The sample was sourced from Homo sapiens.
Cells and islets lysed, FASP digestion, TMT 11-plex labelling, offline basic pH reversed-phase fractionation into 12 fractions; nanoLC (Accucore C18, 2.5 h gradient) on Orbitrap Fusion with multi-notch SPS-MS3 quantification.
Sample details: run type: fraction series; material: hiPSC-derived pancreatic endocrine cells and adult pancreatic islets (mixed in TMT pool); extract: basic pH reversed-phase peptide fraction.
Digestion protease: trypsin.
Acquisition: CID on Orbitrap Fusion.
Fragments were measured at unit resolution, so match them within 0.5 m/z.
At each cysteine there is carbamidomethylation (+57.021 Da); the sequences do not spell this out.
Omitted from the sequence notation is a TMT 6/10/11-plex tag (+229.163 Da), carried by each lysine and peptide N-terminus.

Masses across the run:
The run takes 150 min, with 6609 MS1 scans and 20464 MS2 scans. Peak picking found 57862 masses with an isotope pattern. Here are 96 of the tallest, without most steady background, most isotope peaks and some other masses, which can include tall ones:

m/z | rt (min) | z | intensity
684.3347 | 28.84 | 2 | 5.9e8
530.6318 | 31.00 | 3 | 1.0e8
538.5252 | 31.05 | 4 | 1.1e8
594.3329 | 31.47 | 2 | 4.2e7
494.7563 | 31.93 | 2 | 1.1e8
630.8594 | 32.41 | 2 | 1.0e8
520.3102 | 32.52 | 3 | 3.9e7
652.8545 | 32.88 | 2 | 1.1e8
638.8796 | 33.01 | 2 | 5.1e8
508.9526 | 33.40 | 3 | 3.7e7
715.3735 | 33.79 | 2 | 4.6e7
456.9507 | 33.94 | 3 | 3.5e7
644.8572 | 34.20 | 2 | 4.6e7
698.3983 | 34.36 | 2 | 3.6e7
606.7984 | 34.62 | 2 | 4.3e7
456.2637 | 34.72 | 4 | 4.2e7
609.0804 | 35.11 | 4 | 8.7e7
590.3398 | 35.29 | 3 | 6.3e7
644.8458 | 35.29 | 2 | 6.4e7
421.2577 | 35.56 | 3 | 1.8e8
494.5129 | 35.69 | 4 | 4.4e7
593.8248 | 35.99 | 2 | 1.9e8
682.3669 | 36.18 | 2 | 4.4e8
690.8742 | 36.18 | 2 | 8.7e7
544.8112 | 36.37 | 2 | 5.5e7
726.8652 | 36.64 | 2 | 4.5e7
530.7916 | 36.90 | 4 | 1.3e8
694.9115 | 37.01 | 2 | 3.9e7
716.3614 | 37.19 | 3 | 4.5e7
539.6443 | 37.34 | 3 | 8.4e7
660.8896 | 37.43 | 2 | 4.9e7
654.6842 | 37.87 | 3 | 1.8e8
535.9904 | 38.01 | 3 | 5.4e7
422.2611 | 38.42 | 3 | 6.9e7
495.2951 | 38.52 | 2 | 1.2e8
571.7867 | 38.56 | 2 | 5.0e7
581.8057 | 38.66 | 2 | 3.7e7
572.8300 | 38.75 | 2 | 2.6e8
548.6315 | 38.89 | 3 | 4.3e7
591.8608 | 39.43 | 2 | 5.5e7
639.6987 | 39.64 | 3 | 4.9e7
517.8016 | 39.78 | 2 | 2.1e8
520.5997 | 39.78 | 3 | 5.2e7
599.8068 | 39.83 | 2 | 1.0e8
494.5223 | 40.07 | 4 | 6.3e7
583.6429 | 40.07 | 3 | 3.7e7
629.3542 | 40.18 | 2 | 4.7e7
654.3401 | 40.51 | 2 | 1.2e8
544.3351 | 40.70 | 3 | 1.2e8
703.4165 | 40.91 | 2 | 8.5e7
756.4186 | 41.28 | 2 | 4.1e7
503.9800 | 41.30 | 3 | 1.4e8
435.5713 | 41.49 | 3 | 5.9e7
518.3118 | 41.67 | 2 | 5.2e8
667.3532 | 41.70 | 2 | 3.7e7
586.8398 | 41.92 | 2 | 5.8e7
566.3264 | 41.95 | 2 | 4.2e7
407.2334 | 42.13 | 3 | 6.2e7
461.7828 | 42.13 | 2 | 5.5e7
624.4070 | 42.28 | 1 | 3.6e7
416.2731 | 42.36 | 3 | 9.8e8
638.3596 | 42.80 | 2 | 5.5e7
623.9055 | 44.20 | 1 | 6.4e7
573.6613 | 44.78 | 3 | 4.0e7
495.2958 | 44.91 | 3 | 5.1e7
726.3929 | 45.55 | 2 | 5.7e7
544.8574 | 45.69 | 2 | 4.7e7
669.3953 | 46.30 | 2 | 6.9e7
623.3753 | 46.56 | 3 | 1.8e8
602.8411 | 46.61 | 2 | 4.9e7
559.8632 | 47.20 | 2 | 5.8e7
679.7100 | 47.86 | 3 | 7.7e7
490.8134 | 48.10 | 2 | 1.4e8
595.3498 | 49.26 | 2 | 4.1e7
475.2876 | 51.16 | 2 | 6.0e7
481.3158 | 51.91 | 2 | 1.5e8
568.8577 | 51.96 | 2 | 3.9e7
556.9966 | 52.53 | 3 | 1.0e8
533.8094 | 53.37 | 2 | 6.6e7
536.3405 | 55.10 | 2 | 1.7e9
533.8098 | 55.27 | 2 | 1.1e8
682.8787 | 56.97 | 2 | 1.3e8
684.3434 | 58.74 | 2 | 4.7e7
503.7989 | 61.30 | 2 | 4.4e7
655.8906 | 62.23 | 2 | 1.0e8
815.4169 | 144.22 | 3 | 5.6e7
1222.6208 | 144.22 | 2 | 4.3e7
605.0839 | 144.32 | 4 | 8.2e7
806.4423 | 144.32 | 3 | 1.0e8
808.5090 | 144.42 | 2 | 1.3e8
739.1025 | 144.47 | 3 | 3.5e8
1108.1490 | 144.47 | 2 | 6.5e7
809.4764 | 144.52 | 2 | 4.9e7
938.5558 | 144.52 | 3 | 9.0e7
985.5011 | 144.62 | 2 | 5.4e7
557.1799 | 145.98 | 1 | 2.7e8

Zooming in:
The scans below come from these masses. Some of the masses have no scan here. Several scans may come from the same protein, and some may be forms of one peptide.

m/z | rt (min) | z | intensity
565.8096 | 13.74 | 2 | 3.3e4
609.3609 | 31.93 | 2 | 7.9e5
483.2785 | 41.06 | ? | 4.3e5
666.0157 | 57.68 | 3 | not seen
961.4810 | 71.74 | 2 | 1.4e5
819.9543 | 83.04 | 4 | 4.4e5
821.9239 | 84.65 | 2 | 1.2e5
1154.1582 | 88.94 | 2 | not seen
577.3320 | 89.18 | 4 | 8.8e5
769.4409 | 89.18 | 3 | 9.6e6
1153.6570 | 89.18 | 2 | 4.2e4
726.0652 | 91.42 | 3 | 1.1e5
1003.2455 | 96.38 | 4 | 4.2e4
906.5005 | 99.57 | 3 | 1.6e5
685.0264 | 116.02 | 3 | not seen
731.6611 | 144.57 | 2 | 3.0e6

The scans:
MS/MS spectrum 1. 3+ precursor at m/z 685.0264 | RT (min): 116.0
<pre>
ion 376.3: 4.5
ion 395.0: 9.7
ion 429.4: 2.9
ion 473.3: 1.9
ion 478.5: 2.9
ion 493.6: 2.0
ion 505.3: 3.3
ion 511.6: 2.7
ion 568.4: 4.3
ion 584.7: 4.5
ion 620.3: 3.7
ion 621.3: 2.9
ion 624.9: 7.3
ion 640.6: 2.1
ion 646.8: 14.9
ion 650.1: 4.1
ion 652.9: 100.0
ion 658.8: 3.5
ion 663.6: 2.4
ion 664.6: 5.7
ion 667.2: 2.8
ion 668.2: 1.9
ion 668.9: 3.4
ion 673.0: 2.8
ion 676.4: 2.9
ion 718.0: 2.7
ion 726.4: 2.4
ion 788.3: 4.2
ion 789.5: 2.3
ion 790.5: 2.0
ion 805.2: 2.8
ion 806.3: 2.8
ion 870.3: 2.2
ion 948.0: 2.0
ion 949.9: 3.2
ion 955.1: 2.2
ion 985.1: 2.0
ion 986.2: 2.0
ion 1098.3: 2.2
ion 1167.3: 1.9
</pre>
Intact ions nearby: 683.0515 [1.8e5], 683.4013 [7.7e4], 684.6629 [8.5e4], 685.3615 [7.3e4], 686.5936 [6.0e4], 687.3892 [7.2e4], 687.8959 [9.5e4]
Peak identities: 376.3 [y1 +K], 505.3 [y2 +E], 620.3 [y3 +D], 788.3 [y5 +PA], 395.0 [y5++], 429.4 [y6-H3PO4++], 568.4 [b4-H2O]
Likeliest peptide: GVVTNGLDLS[Phospho]PADEK
P(correct): 99%
Other contenders: -
Source protein: Neurofilament medium polypeptide (NEFM, P07197)

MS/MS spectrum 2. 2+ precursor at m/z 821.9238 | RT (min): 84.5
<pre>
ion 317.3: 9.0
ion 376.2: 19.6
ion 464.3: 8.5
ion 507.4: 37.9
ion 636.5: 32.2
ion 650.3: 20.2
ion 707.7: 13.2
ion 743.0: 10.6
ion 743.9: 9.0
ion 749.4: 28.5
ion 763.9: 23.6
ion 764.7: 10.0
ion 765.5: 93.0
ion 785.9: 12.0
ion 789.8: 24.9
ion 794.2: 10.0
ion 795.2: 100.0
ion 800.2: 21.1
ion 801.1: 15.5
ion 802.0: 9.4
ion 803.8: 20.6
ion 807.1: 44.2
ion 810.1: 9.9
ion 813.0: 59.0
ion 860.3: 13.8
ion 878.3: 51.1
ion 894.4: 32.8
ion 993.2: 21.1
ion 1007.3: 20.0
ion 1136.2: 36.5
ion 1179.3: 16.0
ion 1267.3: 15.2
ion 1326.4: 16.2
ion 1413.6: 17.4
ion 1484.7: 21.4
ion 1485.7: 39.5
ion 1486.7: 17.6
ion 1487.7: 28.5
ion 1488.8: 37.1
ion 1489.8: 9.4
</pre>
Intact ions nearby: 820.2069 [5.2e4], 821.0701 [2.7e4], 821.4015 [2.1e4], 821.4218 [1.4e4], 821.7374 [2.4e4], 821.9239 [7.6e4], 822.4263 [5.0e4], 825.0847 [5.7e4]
Peak identities: 376.2 [y1 +K], 507.4 [y2 +M], 636.5 [y3 +E], 749.4 [y4 +I], 878.3 [y5 +E], 993.2 [y6 +D], 1179.3 [y8 +GE], 1326.4 [y9 +F], 317.3 [b1 +S], 464.3 [b2 +F], 650.3 [b4 +GE], 765.5 [b5 +D], 894.4 [b6 +E], 1007.3 [b7 +I], 1136.2 [b8 +E], 1267.3 [b9 +M], 813.0 [precursor-H2O++]
Likeliest peptide: SFGEDEIEMK
P(correct): 99%
Other contenders: -
Source protein: Putative rhophilin-2-like protein RHPN2P1 (RHPN2P1, A8MT19) (or a close relative)

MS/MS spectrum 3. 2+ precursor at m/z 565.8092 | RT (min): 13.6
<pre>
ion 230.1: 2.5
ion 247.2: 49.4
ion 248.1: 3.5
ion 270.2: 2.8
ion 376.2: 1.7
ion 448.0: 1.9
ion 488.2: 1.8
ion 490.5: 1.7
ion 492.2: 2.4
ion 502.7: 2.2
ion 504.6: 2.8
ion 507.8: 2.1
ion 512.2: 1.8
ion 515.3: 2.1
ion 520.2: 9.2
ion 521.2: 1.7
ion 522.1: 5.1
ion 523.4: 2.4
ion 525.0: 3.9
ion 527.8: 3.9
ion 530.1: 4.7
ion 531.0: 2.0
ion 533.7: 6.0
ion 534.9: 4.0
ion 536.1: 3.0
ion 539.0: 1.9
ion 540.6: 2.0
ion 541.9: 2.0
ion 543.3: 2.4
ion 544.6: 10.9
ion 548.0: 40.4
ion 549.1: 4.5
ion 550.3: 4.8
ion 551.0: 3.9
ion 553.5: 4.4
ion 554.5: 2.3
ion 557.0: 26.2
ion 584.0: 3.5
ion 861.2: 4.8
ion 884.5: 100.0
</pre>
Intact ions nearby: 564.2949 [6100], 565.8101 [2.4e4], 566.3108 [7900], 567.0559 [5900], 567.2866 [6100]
Peak identities: no ion series assigned
Likeliest peptide: no confident match

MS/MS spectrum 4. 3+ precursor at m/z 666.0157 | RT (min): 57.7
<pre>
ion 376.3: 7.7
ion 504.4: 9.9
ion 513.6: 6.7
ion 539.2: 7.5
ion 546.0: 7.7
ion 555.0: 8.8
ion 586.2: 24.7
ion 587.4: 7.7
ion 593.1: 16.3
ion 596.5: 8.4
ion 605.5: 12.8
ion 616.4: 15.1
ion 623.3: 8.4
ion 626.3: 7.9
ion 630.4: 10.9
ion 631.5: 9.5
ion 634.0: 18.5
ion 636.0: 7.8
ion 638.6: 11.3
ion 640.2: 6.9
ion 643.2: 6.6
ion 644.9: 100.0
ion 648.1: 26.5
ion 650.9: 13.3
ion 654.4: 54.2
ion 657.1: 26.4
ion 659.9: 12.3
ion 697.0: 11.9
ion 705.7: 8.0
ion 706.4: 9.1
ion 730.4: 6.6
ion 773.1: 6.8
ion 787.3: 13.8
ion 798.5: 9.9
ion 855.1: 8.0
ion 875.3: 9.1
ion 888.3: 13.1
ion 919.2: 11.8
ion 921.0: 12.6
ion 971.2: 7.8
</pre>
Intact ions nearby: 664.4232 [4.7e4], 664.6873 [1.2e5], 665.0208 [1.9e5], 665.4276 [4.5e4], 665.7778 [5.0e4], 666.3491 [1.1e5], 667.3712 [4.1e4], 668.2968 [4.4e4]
Peak identities: 888.3 [y7], 634.0 [y11++], 705.7 [y13++ +GS], 586.2 [b4], 643.2 [b5 +G], 730.4 [b6 +S], 555.0 [b10++], 798.5 [b14++], 855.1 [b15++ +L], 640.2 [y5-H2O], 596.5 [b11-H2O++ or y10-H2O++], 605.5 [y10++ or b11++], 787.3 [y6 or b7], 659.9 [precursor-H2O+++], 587.4 [b4 isotope]
Likeliest peptide: LGADGSGPSHTEQELLR
P(correct): 99%
Other contenders: -
Source protein: Meiosis regulator and mRNA stability factor 1 (MARF1, Q9Y4F3)

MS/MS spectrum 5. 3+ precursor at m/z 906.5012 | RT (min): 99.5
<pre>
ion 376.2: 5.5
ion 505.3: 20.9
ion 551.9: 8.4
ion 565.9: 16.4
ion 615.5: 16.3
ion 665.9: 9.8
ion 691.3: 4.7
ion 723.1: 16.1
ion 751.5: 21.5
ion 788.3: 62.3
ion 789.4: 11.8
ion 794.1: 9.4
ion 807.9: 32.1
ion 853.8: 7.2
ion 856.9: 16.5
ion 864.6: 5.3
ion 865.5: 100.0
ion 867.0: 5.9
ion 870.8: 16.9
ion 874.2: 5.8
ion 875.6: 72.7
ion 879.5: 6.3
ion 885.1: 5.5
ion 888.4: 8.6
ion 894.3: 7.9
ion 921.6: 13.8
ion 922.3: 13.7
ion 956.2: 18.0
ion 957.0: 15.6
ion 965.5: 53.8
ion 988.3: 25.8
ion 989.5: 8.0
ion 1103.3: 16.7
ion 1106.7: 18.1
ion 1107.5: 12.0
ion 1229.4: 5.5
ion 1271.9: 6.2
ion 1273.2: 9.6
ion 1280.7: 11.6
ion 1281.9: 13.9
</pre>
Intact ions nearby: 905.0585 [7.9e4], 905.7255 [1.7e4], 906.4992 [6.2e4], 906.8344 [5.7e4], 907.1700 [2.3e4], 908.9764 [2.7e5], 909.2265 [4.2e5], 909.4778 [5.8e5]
Compared with scan 1, the neutral mass is about 664.42 Da heavier. The peaks in common include that scan's y1, y2 and y5.
Peak identities: 376.2 [y1 +K], 505.3 [y2 +E], 691.3 [y4 +AD], 788.3 [y5 +P], 875.6 [y6 +S], 988.3 [y7 +L], 1103.3 [y8 +D], 794.1 [y13++], 565.9 [b6++], 1229.4 [b7 +V], 615.5 [b7++], 665.9 [b8++ +T], 723.1 [b9++ +N], 751.5 [b10++ +G], 807.9 [b11++ +L], 865.5 [b12++ +D], 922.3 [b13++ +L], 965.5 [b14++ +S], 856.9 [b12-NH3++ or b12-H2O++], 956.2 [b4-H2O or b14-H2O++], 1106.7 [y17-H2O++ or b17++], 789.4 [y5 isotope], 989.5 [y7 isotope]
Likeliest peptide: EEEKGVVTNGLDLSPADEK
P(correct): 99%
Other contenders: -
Source protein: Neurofilament medium polypeptide (NEFM, P07197)

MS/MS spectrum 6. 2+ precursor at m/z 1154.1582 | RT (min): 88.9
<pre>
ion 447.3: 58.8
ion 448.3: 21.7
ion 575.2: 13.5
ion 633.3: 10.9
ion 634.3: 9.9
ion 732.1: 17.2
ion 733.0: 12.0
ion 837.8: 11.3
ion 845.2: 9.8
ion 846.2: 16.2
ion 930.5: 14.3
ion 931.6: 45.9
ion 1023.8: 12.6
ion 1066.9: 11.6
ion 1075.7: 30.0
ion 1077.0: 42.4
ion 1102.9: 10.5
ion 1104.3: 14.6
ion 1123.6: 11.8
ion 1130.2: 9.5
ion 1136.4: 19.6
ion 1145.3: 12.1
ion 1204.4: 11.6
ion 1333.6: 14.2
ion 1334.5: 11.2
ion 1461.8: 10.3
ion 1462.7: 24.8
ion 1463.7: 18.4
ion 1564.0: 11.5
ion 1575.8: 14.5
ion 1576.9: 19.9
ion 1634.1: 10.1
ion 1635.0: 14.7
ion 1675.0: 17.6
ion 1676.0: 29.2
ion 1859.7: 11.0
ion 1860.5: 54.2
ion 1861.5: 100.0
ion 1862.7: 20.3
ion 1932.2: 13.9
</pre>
Peak identities: 447.3 [y2 +AK], 633.3 [y4 +AD], 845.2 [y6 +LV], 575.2 [b3 +SEE], 846.2 [b6 +VAT], 1461.8 [b9 +KEE], 930.5 [b13++], 448.3 [y2 isotope]
Likeliest peptide: SEEVATKEELVADAK as its M+1 isotope
P(correct): 99%
Other contenders: -
Source protein: Neurofilament medium polypeptide (NEFM, P07197)

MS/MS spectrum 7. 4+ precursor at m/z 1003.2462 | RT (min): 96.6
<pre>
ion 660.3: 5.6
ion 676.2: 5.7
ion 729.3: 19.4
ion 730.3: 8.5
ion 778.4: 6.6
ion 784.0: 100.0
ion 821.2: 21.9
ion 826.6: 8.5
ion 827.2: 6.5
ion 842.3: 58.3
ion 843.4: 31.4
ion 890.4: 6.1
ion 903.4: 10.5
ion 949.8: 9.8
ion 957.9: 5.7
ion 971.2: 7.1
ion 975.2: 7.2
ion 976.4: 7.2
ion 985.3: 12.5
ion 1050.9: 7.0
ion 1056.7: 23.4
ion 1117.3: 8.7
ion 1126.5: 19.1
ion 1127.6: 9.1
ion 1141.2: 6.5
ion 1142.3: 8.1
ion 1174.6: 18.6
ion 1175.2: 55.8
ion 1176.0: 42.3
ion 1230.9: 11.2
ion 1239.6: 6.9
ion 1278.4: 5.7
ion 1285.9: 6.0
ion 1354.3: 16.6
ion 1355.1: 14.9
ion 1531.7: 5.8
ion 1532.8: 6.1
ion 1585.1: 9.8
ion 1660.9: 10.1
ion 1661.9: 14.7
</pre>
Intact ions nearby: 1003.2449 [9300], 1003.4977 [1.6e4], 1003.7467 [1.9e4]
Peak identities: 660.3 [y6], 1278.4 [y11], 985.3 [y15++], 676.2 [y16+++ +G], 1126.5 [y18++ +PE], 1175.2 [y19++ +P], 784.0 [y19+++], 1239.6 [y20++ +E], 1354.3 [y22++ +ND], 903.4 [y22+++], 1056.7 [y26+++], 729.3 [b4], 842.3 [b5 +I], 1531.7 [b11], 1660.9 [b12 +E], 1117.3 [b25+++ or y18-H2O++], 1230.9 [y20-H2O++ or y20-NH3++], 730.3 [b4 isotope], 843.4 [b5 isotope], 1532.8 [b11 isotope]
Likeliest peptide: NQQEIPSYLNDEPPEGSMKDHPQQQPGMLSR as its M+1 isotope
P(correct): 85%
Other contenders: -
Source protein: Transmembrane protein 263 (TMEM263, Q8WUH6)

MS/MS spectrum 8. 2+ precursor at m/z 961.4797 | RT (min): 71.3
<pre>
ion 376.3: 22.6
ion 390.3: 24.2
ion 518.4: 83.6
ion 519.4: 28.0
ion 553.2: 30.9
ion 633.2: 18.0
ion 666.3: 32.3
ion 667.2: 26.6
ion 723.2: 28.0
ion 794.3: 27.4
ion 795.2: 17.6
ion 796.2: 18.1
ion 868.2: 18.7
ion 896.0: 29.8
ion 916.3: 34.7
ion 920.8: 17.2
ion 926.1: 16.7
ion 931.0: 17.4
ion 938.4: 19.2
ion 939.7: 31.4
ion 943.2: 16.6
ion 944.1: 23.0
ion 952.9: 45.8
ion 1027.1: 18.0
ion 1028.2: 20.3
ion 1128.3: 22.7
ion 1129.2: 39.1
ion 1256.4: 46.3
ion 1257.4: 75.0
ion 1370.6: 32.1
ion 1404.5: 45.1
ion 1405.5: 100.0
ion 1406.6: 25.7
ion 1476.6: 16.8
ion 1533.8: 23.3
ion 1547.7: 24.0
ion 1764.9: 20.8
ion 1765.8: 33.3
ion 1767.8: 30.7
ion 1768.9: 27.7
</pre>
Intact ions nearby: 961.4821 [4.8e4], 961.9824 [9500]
Peak identities: 376.3 [y1 +K], 518.4 [y3 +AA], 633.2 [y4 +D], 796.2 [y5 +Y], 1128.3 [y8 +TCA], 1256.4 [y10 +GA], 390.3 [b1 +C], 553.2 [b2 +Y], 666.3 [b3 +L], 723.2 [b4 +G], 794.3 [b5 +A], 1404.5 [b10], 519.4 [y3 isotope], 795.2 [b5 isotope]
Likeliest peptide: CYLGATCAYDAAK
P(correct): 99%
Other contenders: -
Source protein: Gem-associated protein 5 (GEMIN5, Q8TEQ6)

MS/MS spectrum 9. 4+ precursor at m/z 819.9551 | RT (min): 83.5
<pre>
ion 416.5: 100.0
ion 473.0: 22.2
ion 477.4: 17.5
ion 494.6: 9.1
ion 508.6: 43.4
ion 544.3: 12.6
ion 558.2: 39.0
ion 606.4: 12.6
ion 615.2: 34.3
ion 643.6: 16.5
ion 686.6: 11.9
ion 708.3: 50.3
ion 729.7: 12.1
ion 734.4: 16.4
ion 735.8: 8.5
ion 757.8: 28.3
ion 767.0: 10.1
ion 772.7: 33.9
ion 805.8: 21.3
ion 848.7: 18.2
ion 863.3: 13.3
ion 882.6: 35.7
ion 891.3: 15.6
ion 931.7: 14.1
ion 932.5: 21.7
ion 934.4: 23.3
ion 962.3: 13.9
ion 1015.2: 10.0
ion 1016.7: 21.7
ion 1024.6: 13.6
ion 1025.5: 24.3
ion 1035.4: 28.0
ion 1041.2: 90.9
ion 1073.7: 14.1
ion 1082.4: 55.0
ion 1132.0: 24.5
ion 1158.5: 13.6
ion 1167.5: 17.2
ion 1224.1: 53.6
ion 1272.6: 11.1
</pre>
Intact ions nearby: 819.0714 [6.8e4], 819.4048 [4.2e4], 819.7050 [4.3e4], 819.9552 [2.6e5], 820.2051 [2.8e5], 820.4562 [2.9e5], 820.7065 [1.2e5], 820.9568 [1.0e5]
Peak identities: 477.4 [y2 +TK], 606.4 [y3 +E], 734.4 [y4 +Q], 863.3 [y5 +E], 962.3 [y6 +V], 882.6 [y11++], 1025.5 [y14++ +GEV], 1082.4 [y15++ +N], 1132.0 [y16++ +V], 1167.5 [y17++ +A], 1224.1 [y18++ +I], 416.5 [b3++ +KED], 473.0 [b4++ +I], 508.6 [b5++ +A], 558.2 [b6++ +V], 615.2 [b7++ +N], 643.6 [b8++ +G], 708.3 [b9++ +E], 757.8 [b10++ +V], 686.6 [b13+++ +EGK], 729.7 [b14+++ +E], 772.7 [b15+++ +E], 805.8 [b16+++ +V], 891.3 [b18+++ +EQ], 934.4 [b19+++ +E], 848.7 [b17+++ or y19-H2O+++]
Likeliest peptide: KEDIAVNGEVEGKEEVEQETK
P(correct): 99%
Other contenders: -
Source protein: Neurofilament medium polypeptide (NEFM, P07197)

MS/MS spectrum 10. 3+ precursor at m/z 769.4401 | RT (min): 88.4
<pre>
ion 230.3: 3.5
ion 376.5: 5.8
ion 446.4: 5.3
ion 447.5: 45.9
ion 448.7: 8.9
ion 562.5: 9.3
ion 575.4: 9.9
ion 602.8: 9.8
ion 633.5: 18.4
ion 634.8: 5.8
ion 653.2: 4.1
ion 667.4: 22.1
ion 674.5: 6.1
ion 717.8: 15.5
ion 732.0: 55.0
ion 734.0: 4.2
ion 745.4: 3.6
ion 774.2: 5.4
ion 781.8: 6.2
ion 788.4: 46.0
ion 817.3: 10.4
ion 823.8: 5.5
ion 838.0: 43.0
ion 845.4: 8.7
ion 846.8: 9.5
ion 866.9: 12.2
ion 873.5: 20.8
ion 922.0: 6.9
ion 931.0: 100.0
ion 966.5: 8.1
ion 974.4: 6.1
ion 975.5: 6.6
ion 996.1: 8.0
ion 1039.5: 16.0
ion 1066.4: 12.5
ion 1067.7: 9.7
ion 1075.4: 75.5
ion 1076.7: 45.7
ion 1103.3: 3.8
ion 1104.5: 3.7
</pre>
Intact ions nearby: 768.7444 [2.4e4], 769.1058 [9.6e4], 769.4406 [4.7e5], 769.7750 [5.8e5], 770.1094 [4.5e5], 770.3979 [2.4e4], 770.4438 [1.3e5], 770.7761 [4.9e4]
Peak identities: 376.5 [y1 +K], 447.5 [y2 +A], 562.5 [y3 +D], 633.5 [y4 +A], 845.4 [y6 +LV], 781.8 [y10++], 817.3 [y11++ +A], 866.9 [y12++ +V], 446.4 [b2 +SE], 575.4 [b3 +E], 674.5 [b4 +V], 745.4 [b5 +A], 846.8 [b6 +T], 602.8 [b7++ +K], 838.0 [b11++], 873.5 [b12++ +A], 966.5 [b14++ +DA], 931.0 [b13++ or y13++], 448.7 [y2 isotope]
Likeliest peptide: SEEVATKEELVADAK
P(correct): 99%
Other contenders: -
Source protein: Neurofilament medium polypeptide (NEFM, P07197)

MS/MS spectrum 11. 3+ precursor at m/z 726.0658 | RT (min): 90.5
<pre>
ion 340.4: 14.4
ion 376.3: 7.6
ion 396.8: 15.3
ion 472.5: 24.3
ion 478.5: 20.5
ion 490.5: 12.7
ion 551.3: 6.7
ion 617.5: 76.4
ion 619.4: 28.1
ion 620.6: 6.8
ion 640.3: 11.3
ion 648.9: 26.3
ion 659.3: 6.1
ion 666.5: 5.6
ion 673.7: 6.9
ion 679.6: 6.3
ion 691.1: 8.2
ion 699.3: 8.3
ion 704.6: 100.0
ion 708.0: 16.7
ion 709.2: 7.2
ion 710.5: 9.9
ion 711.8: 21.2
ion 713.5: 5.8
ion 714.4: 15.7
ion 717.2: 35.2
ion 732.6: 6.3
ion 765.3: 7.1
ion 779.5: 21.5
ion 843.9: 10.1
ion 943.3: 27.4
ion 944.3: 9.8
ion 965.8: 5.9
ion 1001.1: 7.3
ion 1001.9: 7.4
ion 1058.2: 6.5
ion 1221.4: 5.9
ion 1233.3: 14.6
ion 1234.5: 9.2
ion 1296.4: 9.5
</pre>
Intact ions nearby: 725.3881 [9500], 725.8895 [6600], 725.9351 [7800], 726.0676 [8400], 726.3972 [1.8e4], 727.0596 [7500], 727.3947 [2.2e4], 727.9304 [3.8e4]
Peak identities: 376.3 [y1 +K], 490.5 [y2 +N], 619.4 [y3 +E], 732.6 [y4 +I], 1221.4 [y8], 551.3 [b3 +ALH], 679.6 [b4 +Q], 340.4 [b4++], 396.8 [b5++ +L], 478.5 [b6++ +Y], 617.5 [b8++ +YD], 779.5 [b11++ +PNI], 843.9 [b12++ +E], 472.5 [y6++ or y2-H2O]
Likeliest peptide: ALHQLYYDPNIENK
P(correct): 99%
Other contenders: -
Source protein: Importin-13 (IPO13, O94829)

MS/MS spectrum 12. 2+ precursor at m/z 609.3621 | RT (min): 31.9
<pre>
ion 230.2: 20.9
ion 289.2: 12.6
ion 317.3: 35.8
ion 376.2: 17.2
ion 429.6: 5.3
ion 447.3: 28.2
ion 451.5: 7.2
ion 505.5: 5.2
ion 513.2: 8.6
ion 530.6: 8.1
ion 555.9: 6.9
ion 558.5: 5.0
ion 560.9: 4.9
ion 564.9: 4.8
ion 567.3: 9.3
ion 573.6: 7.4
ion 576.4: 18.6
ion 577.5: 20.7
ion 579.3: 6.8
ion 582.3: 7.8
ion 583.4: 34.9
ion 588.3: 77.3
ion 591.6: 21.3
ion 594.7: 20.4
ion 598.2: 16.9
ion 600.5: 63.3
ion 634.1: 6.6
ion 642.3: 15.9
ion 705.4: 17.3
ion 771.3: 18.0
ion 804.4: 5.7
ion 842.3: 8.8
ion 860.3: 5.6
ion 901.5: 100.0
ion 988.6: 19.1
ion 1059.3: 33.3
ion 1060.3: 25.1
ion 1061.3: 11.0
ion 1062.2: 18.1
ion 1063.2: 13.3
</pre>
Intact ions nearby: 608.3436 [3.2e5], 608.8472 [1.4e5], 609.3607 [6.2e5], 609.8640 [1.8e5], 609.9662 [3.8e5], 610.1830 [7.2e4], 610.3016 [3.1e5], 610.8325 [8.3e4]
Peak identities: 376.2 [y1 +K], 447.3 [y2 +A], 576.4 [y3 +E], 705.4 [y4 +E], 804.4 [y5 +V], 901.5 [y6 +P], 451.5 [y6++], 317.3 [b1 +S], 513.2 [b3 +PV], 642.3 [b4 +E], 771.3 [b5 +E], 842.3 [b6 +A], 289.2 [a1], 600.5 [precursor-H2O++]
Likeliest peptide: SPVEEAK
P(correct): 99%
Other contenders: -
Source protein: Neurofilament medium polypeptide (NEFM, P07197)

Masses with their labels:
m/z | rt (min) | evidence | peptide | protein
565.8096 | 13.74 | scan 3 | not assigned | -
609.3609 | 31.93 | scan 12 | SPVEEAK | NEFM
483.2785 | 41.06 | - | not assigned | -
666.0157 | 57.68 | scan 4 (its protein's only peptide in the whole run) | LGADGSGPSHTEQELLR | MARF1 (rests on one peptide)
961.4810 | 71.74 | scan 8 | CYLGATCAYDAAK | GEMIN5
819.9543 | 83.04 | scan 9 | KEDIAVNGEVEGKEEVEQETK | NEFM
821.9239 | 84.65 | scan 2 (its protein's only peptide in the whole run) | SFGEDEIEMK | RHPN2P1 (or a close relative) (rests on one peptide)
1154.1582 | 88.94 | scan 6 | SEEVATKEELVADAK as its M+1 isotope | NEFM
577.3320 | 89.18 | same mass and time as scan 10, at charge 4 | SEEVATKEELVADAK | NEFM
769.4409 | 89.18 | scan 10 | SEEVATKEELVADAK | NEFM
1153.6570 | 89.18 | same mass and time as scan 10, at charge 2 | SEEVATKEELVADAK | NEFM
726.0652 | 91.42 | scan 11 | ALHQLYYDPNIENK | IPO13
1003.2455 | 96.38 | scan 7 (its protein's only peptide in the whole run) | NQQEIPSYLNDEPPEGSMKDHPQQQPGMLSR as its M+1 isotope | TMEM263 (rests on one peptide)
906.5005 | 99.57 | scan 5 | EEEKGVVTNGLDLSPADEK | NEFM
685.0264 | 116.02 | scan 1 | GVVTNGLDLS[Phospho]PADEK | NEFM
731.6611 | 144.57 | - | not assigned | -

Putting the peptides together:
- Scans 1, 5, 6, 9, 10 and 12: 5 peptides of Neurofilament medium polypeptide (NEFM, P07197). These scans cover residues 592-606, 685-691, 797-817 and 824-842 of its 916 residues.